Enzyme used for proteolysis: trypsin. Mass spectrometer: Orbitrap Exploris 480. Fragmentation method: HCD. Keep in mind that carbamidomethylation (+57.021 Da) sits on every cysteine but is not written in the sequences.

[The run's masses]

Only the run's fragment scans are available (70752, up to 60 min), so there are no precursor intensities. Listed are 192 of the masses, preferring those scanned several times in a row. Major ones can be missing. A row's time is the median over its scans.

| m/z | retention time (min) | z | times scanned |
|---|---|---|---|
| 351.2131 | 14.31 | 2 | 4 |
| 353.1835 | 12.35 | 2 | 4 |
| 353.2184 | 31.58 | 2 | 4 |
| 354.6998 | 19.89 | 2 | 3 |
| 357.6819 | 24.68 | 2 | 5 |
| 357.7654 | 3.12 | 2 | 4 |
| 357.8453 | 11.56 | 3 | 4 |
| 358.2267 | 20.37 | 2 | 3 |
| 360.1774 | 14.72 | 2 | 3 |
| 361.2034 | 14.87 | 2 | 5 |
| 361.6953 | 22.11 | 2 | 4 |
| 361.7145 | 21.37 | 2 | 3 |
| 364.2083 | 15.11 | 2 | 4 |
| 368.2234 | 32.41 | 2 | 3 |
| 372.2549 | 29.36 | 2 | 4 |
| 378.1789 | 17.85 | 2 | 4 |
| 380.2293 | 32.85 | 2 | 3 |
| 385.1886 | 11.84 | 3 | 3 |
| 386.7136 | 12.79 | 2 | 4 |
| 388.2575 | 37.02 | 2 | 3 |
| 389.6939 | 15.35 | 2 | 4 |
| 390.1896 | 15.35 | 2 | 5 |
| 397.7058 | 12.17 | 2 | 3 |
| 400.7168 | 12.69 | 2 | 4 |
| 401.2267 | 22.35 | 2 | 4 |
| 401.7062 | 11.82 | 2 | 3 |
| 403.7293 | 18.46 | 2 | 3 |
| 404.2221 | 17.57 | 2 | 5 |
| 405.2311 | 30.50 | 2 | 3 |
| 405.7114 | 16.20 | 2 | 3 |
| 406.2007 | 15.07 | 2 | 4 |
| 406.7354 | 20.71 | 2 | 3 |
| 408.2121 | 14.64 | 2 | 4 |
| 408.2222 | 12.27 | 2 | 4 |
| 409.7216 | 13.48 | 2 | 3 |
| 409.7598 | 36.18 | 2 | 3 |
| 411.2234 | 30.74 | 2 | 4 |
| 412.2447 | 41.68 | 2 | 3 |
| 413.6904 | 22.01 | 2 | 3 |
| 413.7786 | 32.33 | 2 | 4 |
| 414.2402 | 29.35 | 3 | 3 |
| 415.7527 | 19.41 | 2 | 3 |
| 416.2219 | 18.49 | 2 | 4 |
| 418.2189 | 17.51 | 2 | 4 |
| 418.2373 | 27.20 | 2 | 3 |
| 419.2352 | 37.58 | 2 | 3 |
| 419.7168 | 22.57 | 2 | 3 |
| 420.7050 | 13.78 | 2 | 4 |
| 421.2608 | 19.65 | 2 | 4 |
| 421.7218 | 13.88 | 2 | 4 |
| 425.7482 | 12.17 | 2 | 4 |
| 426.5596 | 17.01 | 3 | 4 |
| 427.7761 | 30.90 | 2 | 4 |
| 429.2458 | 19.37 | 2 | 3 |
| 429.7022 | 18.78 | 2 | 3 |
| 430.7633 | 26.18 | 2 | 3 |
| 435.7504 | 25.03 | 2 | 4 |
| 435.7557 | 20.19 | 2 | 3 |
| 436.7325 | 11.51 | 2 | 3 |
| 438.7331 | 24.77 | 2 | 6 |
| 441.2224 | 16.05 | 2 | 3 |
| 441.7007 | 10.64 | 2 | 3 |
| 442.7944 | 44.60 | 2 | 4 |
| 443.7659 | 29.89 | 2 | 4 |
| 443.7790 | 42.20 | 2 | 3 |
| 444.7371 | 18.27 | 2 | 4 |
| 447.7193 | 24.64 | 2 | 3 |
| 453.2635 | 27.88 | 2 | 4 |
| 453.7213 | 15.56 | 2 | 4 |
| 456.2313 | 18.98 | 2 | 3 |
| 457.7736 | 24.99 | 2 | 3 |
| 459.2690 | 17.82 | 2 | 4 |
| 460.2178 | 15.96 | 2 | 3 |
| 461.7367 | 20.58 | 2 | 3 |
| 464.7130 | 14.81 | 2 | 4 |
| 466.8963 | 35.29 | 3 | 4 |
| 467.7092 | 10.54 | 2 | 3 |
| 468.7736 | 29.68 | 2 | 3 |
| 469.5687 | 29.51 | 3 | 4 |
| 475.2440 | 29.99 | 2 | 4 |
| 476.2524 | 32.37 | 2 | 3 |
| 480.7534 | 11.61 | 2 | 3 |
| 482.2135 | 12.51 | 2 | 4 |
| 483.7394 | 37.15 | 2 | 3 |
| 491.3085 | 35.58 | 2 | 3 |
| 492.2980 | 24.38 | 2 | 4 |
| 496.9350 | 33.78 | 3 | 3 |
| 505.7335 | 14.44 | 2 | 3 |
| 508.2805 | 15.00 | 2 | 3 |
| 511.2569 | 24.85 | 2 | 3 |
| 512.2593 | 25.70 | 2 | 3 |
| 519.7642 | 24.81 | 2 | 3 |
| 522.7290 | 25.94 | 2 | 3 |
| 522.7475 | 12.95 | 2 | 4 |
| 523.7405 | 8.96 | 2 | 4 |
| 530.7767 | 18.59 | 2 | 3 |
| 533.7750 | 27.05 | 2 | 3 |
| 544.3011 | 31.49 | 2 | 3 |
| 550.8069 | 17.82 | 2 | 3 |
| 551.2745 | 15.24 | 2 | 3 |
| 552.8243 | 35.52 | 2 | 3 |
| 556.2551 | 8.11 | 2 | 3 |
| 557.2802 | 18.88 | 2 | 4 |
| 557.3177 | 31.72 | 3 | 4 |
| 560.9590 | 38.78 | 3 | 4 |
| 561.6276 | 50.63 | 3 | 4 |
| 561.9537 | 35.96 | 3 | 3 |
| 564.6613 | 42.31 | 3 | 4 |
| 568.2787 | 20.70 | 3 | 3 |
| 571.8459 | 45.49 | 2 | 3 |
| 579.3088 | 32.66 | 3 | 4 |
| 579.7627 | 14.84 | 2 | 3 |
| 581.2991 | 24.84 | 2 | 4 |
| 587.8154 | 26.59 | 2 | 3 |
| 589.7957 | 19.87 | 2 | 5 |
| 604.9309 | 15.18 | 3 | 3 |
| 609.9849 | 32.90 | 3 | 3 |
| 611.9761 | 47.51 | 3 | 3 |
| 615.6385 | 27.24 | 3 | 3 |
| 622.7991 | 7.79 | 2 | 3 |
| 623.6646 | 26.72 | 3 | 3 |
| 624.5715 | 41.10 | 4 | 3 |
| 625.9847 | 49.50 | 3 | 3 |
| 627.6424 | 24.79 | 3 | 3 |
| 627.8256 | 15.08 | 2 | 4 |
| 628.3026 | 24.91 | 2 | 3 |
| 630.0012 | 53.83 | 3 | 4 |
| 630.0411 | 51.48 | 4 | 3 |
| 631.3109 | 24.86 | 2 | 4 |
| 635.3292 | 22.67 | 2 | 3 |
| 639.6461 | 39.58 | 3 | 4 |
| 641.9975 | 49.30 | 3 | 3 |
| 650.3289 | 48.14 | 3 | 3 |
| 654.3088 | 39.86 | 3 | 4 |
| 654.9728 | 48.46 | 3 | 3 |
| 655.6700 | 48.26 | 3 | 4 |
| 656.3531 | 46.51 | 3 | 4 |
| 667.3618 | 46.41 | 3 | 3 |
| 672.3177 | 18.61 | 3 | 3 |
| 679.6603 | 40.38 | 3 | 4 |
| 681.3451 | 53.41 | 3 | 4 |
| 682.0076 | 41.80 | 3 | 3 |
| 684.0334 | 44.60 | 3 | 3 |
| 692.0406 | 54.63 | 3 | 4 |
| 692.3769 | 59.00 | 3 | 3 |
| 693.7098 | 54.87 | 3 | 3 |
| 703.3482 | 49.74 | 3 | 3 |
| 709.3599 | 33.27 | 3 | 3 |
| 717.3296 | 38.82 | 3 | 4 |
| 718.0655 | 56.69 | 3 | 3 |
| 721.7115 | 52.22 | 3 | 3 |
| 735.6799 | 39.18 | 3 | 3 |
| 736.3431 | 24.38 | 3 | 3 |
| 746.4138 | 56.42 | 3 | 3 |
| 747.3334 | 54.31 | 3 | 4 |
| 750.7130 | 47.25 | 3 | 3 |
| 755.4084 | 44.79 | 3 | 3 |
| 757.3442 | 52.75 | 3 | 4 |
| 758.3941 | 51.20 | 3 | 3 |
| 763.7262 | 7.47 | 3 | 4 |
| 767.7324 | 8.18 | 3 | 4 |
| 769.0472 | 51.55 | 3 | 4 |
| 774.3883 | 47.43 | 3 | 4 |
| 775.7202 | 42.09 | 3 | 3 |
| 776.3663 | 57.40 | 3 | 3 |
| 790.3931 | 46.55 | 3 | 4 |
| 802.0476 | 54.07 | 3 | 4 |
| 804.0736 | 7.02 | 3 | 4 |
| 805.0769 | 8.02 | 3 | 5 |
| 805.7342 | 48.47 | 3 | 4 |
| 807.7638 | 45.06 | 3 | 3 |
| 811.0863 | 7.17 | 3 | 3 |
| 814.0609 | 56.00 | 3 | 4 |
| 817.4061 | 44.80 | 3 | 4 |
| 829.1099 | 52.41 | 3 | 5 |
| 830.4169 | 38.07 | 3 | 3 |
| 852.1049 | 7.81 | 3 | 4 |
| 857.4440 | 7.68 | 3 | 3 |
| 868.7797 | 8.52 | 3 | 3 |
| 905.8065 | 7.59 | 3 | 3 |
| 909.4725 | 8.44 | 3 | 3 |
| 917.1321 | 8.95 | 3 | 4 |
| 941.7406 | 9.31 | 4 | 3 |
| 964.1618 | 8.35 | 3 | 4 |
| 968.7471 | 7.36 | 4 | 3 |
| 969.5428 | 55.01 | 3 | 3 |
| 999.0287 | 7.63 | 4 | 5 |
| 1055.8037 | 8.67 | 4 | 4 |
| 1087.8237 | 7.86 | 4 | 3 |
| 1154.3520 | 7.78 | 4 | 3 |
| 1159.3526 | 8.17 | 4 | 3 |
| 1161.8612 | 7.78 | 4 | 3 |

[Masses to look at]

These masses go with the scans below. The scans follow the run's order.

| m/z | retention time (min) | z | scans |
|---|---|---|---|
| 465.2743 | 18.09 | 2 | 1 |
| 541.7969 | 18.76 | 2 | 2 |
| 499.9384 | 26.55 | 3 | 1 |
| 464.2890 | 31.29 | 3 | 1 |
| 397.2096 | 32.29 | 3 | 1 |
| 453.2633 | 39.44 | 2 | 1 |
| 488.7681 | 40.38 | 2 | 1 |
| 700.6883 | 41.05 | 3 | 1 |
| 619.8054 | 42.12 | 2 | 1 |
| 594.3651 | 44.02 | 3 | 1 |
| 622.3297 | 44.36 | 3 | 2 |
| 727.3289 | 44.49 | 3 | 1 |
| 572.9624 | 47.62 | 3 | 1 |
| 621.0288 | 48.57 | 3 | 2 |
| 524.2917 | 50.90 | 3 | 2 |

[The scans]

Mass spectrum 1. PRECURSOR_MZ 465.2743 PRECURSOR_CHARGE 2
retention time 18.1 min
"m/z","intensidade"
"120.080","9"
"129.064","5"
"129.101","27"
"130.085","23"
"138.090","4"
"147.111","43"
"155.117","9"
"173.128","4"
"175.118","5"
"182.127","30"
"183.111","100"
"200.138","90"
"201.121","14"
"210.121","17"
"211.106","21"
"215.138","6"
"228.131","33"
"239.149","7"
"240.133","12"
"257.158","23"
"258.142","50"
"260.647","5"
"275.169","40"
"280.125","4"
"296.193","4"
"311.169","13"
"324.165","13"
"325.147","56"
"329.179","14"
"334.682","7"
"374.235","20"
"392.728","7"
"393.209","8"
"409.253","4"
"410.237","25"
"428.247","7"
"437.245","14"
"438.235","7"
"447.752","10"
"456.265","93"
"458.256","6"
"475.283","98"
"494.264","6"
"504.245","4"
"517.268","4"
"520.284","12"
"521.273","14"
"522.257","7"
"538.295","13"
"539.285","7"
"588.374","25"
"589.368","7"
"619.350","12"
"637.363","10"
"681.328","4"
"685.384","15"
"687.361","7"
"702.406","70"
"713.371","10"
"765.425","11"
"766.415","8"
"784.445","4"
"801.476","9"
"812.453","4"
Peptide call: QVNITVQK
Estimated probability: 98%
Peaks accounted for:
m/z 147.111: y1
m/z 275.169: y2
m/z 374.235: y3
m/z 475.283: y4
m/z 702.406: y6
m/z 801.476: y7
m/z 228.131: b2
m/z 129.101: y1-H2O
m/z 130.085: y1-NH3
m/z 257.158: y2-H2O
m/z 258.142: y2-NH3
m/z 458.256: y4-NH3
m/z 685.384: y6-NH3
m/z 784.445: y7-NH3
m/z 392.728: y7-NH3^2
m/z 210.121: b2-H2O
m/z 211.106: b2-NH3
m/z 324.165: b3-H2O
m/z 325.147: b3-NH3
m/z 437.245: b4-H2O
m/z 438.235: b4-NH3
m/z 538.295: b5-H2O
m/z 637.363: b6-H2O
m/z 765.425: b7-H2O
m/z 200.138: a2
m/z 456.265: precursor-H2O^2
m/z 173.128: internal TV-CO
m/z 183.111: internal TV-H2O
m/z 201.121: internal TV
m/z 215.138: internal IT
m/z 311.169: internal NIT-H2O
m/z 329.179: internal NIT
m/z 428.247: internal VNIT

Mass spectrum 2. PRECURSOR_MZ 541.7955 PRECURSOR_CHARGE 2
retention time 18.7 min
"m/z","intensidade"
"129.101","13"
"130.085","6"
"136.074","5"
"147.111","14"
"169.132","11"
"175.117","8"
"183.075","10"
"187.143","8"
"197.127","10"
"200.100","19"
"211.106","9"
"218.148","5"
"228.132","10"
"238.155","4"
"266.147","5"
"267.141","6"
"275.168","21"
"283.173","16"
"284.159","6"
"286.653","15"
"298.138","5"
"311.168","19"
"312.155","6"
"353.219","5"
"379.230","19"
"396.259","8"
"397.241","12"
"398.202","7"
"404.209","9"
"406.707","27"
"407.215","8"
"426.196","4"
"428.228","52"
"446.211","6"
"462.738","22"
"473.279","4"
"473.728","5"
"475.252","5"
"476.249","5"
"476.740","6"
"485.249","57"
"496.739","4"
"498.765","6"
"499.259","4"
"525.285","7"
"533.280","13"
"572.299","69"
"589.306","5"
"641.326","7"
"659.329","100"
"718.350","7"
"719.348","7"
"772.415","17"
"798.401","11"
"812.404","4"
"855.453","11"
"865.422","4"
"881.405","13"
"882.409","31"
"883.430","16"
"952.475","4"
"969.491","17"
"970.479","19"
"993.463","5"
Peptide call: LNT[-18.0106]LSPAEGAK
Estimated probability: 90%
Peaks accounted for:
m/z 147.111: y1
m/z 218.148: y2
m/z 275.168: y3
m/z 404.209: y4
m/z 475.252: y5
m/z 572.299: y6
m/z 286.653: y6^2
m/z 659.329: y7
m/z 772.415: y8
m/z 855.453: y9
m/z 428.228: y9^2
m/z 969.491: y10
m/z 485.249: y10^2
m/z 228.132: b2
m/z 311.168: b3
m/z 129.101: y1-H2O
m/z 130.085: y1-NH3
m/z 476.249: y10-H2O^2
m/z 476.740: y10-NH3^2
m/z 211.106: b2-NH3
m/z 283.173: a3
m/z 533.280: precursor-NH3^2
m/z 169.132: internal T[-18.0106]L-CO
m/z 197.127: internal T[-18.0106]L
m/z 266.147: internal T[-18.0106]LS-H2O
m/z 284.159: internal T[-18.0106]LS
m/z 298.138: internal PAE
m/z 398.202: internal NT[-18.0106]LS
m/z 426.196: internal PAEGA

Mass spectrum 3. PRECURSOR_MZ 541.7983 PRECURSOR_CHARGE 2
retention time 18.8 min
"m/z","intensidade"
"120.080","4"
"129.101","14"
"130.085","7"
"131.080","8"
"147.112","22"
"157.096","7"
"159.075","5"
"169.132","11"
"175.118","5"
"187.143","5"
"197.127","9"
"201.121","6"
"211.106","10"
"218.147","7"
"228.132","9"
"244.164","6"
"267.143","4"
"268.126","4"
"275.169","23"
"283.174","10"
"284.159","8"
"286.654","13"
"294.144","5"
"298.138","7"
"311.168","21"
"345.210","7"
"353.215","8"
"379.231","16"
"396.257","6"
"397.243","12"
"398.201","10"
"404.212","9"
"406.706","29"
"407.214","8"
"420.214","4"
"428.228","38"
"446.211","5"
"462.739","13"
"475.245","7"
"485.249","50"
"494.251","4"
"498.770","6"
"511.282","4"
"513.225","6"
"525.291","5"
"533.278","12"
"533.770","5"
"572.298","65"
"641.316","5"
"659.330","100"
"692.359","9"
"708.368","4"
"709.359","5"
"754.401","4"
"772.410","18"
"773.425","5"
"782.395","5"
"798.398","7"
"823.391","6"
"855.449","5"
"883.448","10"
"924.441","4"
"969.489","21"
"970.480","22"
The same precursor as scan 2 and at about the same time. The peaks in common include that scan's y6, y6^2, y7, y8, y9, y9^2, y10 and y10^2.
Peptide call: LNT[-18.0106]LSPAEGAK
Estimated probability: 90%
Peaks accounted for:
m/z 147.112: y1
m/z 218.147: y2
m/z 275.169: y3
m/z 404.212: y4
m/z 475.245: y5
m/z 572.298: y6
m/z 286.654: y6^2
m/z 659.330: y7
m/z 772.410: y8
m/z 855.449: y9
m/z 428.228: y9^2
m/z 969.489: y10
m/z 485.249: y10^2
m/z 228.132: b2
m/z 311.168: b3
m/z 511.282: b5
m/z 129.101: y1-H2O
m/z 130.085: y1-NH3
m/z 201.121: y2-NH3
m/z 641.316: y7-H2O
m/z 754.401: y8-H2O
m/z 211.106: b2-NH3
m/z 294.144: b3-NH3
m/z 283.174: a3
m/z 533.278: precursor-NH3^2
m/z 169.132: internal T[-18.0106]L-CO
m/z 197.127: internal T[-18.0106]L
m/z 284.159: internal T[-18.0106]LS
m/z 298.138: internal PAE
m/z 398.201: internal NT[-18.0106]LS

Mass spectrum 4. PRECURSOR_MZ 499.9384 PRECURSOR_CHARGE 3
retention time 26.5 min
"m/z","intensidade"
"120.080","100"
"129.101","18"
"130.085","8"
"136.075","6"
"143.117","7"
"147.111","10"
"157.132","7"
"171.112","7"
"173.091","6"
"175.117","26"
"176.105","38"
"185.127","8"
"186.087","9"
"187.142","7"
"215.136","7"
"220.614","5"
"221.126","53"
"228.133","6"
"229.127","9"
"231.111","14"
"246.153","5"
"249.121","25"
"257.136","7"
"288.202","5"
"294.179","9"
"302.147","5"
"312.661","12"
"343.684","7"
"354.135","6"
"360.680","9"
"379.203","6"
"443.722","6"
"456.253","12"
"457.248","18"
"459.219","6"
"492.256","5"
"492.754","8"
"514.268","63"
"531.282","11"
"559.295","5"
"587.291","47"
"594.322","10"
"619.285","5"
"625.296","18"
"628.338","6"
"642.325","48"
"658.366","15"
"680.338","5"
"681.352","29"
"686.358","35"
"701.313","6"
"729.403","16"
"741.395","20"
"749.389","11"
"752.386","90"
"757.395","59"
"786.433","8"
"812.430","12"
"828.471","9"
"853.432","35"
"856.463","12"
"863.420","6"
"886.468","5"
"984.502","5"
Peptide call: RDLAMVAVQGPNAR
Estimated probability: 99%
Peaks accounted for:
m/z 175.117: y1
m/z 246.153: y2
m/z 457.248: y4
m/z 229.127: y4^2
m/z 514.268: y5
m/z 642.325: y6
m/z 741.395: y7
m/z 812.430: y8
m/z 456.253: b4
m/z 587.291: b5
m/z 686.358: b6
m/z 343.684: b6^2
m/z 757.395: b7
m/z 379.203: b7^2
m/z 856.463: b8
m/z 220.614: y4-NH3^2
m/z 249.121: y5-NH3^2
m/z 625.296: y6-NH3
m/z 559.295: a5
m/z 658.366: a6
m/z 729.403: a7
m/z 828.471: a8
m/z 749.389: precursor^2
Likely also present: FTASSNVFK [z=2] - y1 147.111, y2 294.179, y5 594.322, y6 681.352, y7 752.386, y8 853.432

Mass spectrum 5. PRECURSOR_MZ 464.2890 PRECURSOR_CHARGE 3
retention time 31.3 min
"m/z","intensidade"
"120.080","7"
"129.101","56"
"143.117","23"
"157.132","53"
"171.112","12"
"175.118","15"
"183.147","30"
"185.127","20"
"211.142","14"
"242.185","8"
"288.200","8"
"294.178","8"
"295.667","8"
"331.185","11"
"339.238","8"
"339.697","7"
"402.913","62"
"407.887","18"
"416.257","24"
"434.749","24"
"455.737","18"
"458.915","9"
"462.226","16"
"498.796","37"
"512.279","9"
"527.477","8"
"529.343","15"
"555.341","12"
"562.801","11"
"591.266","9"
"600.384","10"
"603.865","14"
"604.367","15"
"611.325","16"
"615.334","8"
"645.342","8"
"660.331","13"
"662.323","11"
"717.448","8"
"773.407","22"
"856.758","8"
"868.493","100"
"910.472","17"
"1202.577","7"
Peptide call: LAPIKPGNALQLR
Estimated probability: 99%
Peaks accounted for:
m/z 175.118: y1
m/z 288.200: y2
m/z 416.257: y3
m/z 529.343: y4
m/z 600.384: y5
m/z 868.493: y8
m/z 434.749: y8^2
m/z 498.796: y9^2
m/z 555.341: y10^2
m/z 603.865: y11^2
m/z 402.913: y11^3
m/z 185.127: b2
m/z 157.132: a2
m/z 183.147: internal PI-CO
m/z 211.142: internal PI
m/z 242.185: internal IK
m/z 339.238: internal PIK
m/z 604.367: y11^2 iso1

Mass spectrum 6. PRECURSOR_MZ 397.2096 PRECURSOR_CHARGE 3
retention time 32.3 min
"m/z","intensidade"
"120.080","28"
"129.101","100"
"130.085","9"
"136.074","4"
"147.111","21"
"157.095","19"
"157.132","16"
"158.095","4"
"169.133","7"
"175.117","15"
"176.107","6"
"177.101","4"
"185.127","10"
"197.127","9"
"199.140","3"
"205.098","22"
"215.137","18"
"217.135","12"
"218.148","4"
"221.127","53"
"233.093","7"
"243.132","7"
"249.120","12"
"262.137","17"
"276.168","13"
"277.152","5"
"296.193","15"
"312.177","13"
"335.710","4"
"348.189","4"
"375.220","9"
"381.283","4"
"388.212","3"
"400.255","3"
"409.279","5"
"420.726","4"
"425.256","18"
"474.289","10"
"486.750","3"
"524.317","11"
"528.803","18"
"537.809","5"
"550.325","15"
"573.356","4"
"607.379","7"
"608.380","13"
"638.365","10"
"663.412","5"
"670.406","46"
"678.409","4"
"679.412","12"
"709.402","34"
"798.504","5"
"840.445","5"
Peptide call: no reliable match

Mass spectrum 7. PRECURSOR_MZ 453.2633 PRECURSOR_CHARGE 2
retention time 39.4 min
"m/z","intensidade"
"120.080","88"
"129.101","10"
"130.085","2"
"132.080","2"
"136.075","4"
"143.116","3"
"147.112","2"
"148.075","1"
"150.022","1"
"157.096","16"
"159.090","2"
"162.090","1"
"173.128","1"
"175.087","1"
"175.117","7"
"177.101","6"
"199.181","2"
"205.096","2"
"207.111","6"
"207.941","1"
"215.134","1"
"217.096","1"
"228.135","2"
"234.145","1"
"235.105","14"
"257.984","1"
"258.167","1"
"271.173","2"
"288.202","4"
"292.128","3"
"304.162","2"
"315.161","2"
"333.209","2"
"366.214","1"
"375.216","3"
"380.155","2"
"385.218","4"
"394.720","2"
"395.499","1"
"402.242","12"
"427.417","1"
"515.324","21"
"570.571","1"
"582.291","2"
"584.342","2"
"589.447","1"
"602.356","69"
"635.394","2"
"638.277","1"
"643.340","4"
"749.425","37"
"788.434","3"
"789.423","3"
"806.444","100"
Peptide call: VGFSLNLR
Estimated probability: 99%
Peaks accounted for:
m/z 175.117: y1
m/z 288.202: y2
m/z 402.242: y3
m/z 515.324: y4
m/z 258.167: y4^2
m/z 602.356: y5
m/z 749.425: y6
m/z 375.216: y6^2
m/z 806.444: y7
m/z 157.096: b2
m/z 304.162: b3
m/z 271.173: y2-NH3
m/z 385.218: y3-NH3
m/z 584.342: y5-H2O
m/z 366.214: y6-H2O^2
m/z 788.434: y7-H2O
m/z 789.423: y7-NH3
m/z 394.720: y7-H2O^2
m/z 129.101: a2
m/z 177.101: internal GF-CO
m/z 205.096: internal GF
m/z 207.111: internal FS-CO
m/z 217.096: internal FS-H2O
m/z 235.105: internal FS
m/z 292.128: internal GFS
m/z 315.161: internal SLN
m/z 120.080: imm. F

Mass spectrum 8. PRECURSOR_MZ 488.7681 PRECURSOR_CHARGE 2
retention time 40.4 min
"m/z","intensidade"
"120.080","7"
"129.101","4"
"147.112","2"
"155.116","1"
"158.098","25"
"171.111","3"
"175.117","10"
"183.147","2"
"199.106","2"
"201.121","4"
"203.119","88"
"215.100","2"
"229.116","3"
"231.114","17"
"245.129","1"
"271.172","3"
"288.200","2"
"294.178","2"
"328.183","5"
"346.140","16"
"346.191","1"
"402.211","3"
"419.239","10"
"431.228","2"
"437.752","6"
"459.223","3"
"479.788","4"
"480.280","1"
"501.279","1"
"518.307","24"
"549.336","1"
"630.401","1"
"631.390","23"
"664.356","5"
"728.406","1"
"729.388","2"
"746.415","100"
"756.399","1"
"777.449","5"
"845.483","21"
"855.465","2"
Peptide call: MVDIVMIR
Estimated probability: 99%
Peaks accounted for:
m/z 175.117: y1
m/z 288.200: y2
m/z 419.239: y3
m/z 518.307: y4
m/z 631.390: y5
m/z 746.415: y6
m/z 845.483: y7
m/z 231.114: b2
m/z 346.140: b3
m/z 459.223: b4
m/z 271.172: y2-NH3
m/z 402.211: y3-NH3
m/z 501.279: y4-NH3
m/z 728.406: y6-H2O
m/z 729.388: y6-NH3
m/z 203.119: a2
m/z 431.228: a4
m/z 201.121: internal DI-CO
m/z 215.100: internal VD
m/z 229.116: internal DI
m/z 245.129: internal MI
m/z 328.183: internal VDI

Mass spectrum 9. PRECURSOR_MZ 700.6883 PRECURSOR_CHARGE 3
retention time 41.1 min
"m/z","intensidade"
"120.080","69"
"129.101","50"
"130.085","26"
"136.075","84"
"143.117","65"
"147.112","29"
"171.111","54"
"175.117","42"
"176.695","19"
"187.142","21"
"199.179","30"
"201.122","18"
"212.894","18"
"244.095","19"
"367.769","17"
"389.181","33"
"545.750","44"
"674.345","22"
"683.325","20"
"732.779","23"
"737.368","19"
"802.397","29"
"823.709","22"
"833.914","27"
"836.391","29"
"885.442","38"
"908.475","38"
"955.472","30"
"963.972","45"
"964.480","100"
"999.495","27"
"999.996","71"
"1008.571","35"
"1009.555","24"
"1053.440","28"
Peptide call: no reliable match

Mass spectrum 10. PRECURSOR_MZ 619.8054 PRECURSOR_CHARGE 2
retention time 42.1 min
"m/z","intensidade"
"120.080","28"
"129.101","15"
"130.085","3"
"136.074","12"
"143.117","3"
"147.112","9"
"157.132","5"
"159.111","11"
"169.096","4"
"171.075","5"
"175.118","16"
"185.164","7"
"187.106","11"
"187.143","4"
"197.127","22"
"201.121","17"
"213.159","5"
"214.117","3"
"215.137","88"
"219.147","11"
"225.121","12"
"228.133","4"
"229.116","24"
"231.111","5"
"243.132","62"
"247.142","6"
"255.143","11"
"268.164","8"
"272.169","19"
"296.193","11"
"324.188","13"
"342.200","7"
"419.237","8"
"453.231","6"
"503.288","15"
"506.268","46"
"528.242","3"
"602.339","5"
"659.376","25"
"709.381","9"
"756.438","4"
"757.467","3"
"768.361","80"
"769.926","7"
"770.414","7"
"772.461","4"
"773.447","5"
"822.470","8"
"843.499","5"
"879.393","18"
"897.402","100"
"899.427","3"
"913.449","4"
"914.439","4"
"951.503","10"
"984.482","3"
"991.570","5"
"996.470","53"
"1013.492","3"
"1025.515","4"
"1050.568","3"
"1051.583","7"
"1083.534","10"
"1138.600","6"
Peptide call: ELVEFDSFPR
Estimated probability: 99%
Peaks accounted for:
m/z 175.118: y1
m/z 272.169: y2
m/z 419.237: y3
m/z 506.268: y4
m/z 768.361: y6
m/z 897.402: y7
m/z 996.470: y8
m/z 243.132: b2
m/z 342.200: b3
m/z 255.143: y2-NH3
m/z 879.393: y7-H2O
m/z 225.121: b2-H2O
m/z 324.188: b3-H2O
m/z 453.231: b4-H2O
m/z 215.137: a2
m/z 185.164: internal LV-CO
m/z 201.121: internal VE-CO
m/z 213.159: internal LV
m/z 229.116: internal VE
m/z 120.080: imm. F
Likely also present: VSVELTNSLFK [z=2] - y1 147.112, b2 187.106, y6 709.381, y7 822.470, y8 951.503, y9 1050.568

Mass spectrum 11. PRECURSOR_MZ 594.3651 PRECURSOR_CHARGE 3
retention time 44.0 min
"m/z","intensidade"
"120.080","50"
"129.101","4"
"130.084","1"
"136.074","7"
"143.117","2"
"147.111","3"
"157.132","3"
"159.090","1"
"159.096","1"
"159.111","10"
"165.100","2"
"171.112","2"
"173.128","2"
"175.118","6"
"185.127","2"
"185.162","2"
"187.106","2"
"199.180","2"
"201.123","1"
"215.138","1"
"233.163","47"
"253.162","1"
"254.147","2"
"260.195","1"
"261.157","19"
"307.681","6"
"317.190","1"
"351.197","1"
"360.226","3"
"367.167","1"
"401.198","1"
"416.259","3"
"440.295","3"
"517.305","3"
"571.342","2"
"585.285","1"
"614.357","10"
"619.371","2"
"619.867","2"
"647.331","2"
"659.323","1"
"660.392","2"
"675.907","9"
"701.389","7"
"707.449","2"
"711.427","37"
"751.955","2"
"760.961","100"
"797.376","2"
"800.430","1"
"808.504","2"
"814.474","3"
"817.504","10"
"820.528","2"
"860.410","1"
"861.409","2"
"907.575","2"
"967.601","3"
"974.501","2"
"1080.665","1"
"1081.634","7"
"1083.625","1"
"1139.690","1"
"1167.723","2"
Peptide call: FLVALRPGIISPTVAAR
Estimated probability: 99%
Peaks accounted for:
m/z 175.118: y1
m/z 317.190: y3
m/z 159.096: y3^2
m/z 416.259: y4
m/z 517.305: y5
m/z 614.357: y6
m/z 307.681: y6^2
m/z 701.389: y7
m/z 351.197: y7^2
m/z 814.474: y8
m/z 1081.634: y11
m/z 619.371: y12^2
m/z 675.907: y13^2
m/z 711.427: y14^2
m/z 760.961: y15^2
m/z 817.504: y16^2
m/z 261.157: b2
m/z 360.226: b3
m/z 967.601: b9
m/z 1167.723: b11
m/z 751.955: y15-H2O^2
m/z 808.504: y16-H2O^2
m/z 233.163: a2
m/z 143.117: internal VA-CO
m/z 157.132: internal AL-CO
m/z 171.112: internal VA
m/z 173.128: internal IS-CO
m/z 185.127: internal AL
m/z 201.123: internal IS
m/z 440.295: internal VALR
m/z 120.080: imm. F
m/z 619.867: y12^2 iso1

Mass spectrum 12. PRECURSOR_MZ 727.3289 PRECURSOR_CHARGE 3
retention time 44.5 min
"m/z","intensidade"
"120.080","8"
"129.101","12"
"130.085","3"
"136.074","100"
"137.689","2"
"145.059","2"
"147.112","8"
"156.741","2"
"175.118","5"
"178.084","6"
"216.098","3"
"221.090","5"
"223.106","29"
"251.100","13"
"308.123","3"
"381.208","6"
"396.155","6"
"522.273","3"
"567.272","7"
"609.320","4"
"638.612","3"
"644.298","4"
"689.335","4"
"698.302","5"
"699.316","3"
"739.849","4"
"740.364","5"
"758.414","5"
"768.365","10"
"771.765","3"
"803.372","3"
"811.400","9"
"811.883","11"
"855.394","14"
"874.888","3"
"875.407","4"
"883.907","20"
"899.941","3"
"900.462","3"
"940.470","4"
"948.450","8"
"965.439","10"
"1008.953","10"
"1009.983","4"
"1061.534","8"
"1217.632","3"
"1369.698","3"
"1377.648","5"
Peptide call: YSYGSSGTCGVLHLMGESFK
Estimated probability: 99%
Peaks accounted for:
m/z 147.112: y1
m/z 381.208: y3
m/z 567.272: y5
m/z 698.302: y6
m/z 811.400: y7
m/z 948.450: y8
m/z 1061.534: y9
m/z 1217.632: y11
m/z 609.320: y11^2
m/z 1377.648: y12
m/z 689.335: y12^2
m/z 739.849: y13^2
m/z 768.365: y14^2
m/z 811.883: y15^2
m/z 855.394: y16^2
m/z 883.907: y17^2
m/z 965.439: y18^2
m/z 1008.953: y19^2
m/z 251.100: b2
m/z 129.101: y1-H2O
m/z 130.085: y1-NH3
m/z 522.273: y9-H2O^2
m/z 803.372: y15-NH3^2
m/z 874.888: y17-H2O^2
m/z 875.407: y17-NH3^2
m/z 396.155: b3-H2O
m/z 223.106: a2
m/z 145.059: internal GS
m/z 221.090: internal YG
m/z 308.123: internal SYG
m/z 120.080: imm. F
m/z 136.074: imm. Y

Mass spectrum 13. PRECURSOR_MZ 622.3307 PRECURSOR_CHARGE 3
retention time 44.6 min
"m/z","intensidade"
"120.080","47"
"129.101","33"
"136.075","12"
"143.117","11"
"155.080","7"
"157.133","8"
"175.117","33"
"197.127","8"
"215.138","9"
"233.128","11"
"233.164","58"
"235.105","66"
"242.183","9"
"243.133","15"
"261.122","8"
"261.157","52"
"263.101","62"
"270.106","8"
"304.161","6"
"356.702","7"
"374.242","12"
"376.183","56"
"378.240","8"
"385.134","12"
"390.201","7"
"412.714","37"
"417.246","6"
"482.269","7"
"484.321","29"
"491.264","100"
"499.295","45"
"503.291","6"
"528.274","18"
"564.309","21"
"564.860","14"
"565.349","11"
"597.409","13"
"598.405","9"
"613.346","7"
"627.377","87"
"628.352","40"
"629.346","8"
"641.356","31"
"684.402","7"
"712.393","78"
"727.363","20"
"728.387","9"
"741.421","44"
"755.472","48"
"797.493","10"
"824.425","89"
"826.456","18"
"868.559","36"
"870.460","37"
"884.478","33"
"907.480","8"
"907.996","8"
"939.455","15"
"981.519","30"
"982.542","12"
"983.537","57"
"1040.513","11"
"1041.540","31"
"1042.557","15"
Peptide call: RLEEIALTDPYFIER
Estimated probability: 99%
Peaks accounted for:
m/z 175.117: y1
m/z 304.161: y2
m/z 417.246: y3
m/z 564.309: y4
m/z 727.363: y5
m/z 824.425: y6
m/z 412.714: y6^2
m/z 939.455: y7
m/z 1040.513: y8
m/z 528.274: b4
m/z 641.356: b5
m/z 712.393: b6
m/z 356.702: b6^2
m/z 1041.540: b9
m/z 684.402: a6
m/z 390.201: internal FIE
m/z 120.080: imm. F
m/z 136.075: imm. Y

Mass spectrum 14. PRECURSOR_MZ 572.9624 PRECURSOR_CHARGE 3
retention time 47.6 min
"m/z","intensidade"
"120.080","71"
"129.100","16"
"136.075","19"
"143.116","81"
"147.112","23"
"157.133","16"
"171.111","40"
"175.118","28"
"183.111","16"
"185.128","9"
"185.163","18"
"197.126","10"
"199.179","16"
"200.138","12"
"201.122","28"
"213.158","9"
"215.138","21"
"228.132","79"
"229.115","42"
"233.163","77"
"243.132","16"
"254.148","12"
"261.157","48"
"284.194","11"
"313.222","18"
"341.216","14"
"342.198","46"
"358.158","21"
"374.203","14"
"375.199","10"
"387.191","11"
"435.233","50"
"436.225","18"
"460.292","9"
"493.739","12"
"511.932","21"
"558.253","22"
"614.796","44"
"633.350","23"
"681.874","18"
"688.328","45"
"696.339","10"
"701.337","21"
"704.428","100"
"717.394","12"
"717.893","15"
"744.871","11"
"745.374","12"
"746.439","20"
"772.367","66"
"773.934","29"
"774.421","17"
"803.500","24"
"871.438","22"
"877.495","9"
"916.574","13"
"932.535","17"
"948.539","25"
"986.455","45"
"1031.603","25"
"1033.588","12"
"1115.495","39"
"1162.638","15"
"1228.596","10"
Peptide call: GGILFLEDVAEHPYR as its M+1 isotope
Estimated probability: 99%
Peaks accounted for:
m/z 175.118: y1
m/z 435.233: y3
m/z 701.337: y5
m/z 772.367: y6
m/z 871.438: y7
m/z 436.225: y7^2
m/z 986.455: y8
m/z 493.739: y8^2
m/z 1115.495: y9
m/z 558.253: y9^2
m/z 1228.596: y10
m/z 614.796: y10^2
m/z 688.328: y11^2
m/z 744.871: y12^2
m/z 228.132: b3
m/z 341.216: b4
m/z 200.138: a3
m/z 313.222: a4
m/z 284.194: internal GIL
m/z 358.158: internal LED
m/z 120.080: imm. F
m/z 136.075: imm. Y
m/z 745.374: y12^2 iso1

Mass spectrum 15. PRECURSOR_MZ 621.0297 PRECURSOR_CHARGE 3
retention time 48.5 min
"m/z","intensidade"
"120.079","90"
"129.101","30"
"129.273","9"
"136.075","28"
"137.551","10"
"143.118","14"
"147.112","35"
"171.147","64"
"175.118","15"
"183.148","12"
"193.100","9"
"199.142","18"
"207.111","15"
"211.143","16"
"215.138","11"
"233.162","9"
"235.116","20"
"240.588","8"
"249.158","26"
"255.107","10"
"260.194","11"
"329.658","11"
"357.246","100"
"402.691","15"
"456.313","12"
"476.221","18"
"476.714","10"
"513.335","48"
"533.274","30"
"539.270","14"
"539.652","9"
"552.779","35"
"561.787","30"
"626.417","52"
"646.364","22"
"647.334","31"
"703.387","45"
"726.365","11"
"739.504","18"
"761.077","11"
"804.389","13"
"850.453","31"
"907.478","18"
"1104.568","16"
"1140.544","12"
Peptide call: HPQAVLGFGNTLLGVPLK
Estimated probability: 99%
Peaks accounted for:
m/z 147.112: y1
m/z 260.194: y2
m/z 357.246: y3
m/z 456.313: y4
m/z 513.335: y5
m/z 626.417: y6
m/z 739.504: y7
m/z 235.116: b2
m/z 533.274: b5
m/z 646.364: b6
m/z 703.387: b7
m/z 850.453: b8
m/z 907.478: b9
m/z 561.787: b11^2
m/z 129.101: y1-H2O
m/z 1104.568: b11-H2O
m/z 552.779: b11-H2O^2
m/z 183.148: internal PL-CO
m/z 211.143: internal PL
m/z 215.138: internal TL
m/z 120.079: imm. F

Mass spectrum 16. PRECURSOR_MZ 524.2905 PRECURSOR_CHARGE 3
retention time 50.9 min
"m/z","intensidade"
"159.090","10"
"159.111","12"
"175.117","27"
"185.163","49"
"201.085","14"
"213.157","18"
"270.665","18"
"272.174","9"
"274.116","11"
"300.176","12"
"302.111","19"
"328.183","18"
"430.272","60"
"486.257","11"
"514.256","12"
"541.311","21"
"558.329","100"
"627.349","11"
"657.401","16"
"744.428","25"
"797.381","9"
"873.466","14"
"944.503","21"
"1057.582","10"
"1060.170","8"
Peptide call: IVDWLAESVQGVVR
Estimated probability: 99%
Peaks accounted for:
m/z 175.117: y1
m/z 430.272: y4
m/z 558.329: y5
m/z 657.401: y6
m/z 744.428: y7
m/z 873.466: y8
m/z 944.503: y9
m/z 1057.582: y10
m/z 213.157: b2
m/z 328.183: b3
m/z 514.256: b4
m/z 627.349: b5
m/z 541.311: y5-NH3
m/z 185.163: a2
m/z 201.085: internal AE
m/z 274.116: internal DW-CO
m/z 302.111: internal DW
m/z 159.090: imm. W

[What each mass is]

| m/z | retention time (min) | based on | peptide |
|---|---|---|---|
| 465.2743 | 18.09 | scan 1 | QVNITVQK |
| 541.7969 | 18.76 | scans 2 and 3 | LNT[-18.0106]LSPAEGAK |
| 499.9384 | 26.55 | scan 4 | RDLAMVAVQGPNAR |
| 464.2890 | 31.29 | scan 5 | LAPIKPGNALQLR |
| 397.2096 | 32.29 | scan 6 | unassigned |
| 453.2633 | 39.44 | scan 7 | VGFSLNLR |
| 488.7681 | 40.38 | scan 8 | MVDIVMIR |
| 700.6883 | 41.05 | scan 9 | unassigned |
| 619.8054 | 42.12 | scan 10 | ELVEFDSFPR |
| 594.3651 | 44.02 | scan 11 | FLVALRPGIISPTVAAR |
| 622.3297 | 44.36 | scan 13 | RLEEIALTDPYFIER |
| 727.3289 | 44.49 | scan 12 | YSYGSSGTCGVLHLMGESFK |
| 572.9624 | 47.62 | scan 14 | GGILFLEDVAEHPYR as its M+1 isotope |
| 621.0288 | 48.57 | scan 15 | HPQAVLGFGNTLLGVPLK |
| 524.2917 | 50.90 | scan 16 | IVDWLAESVQGVVR |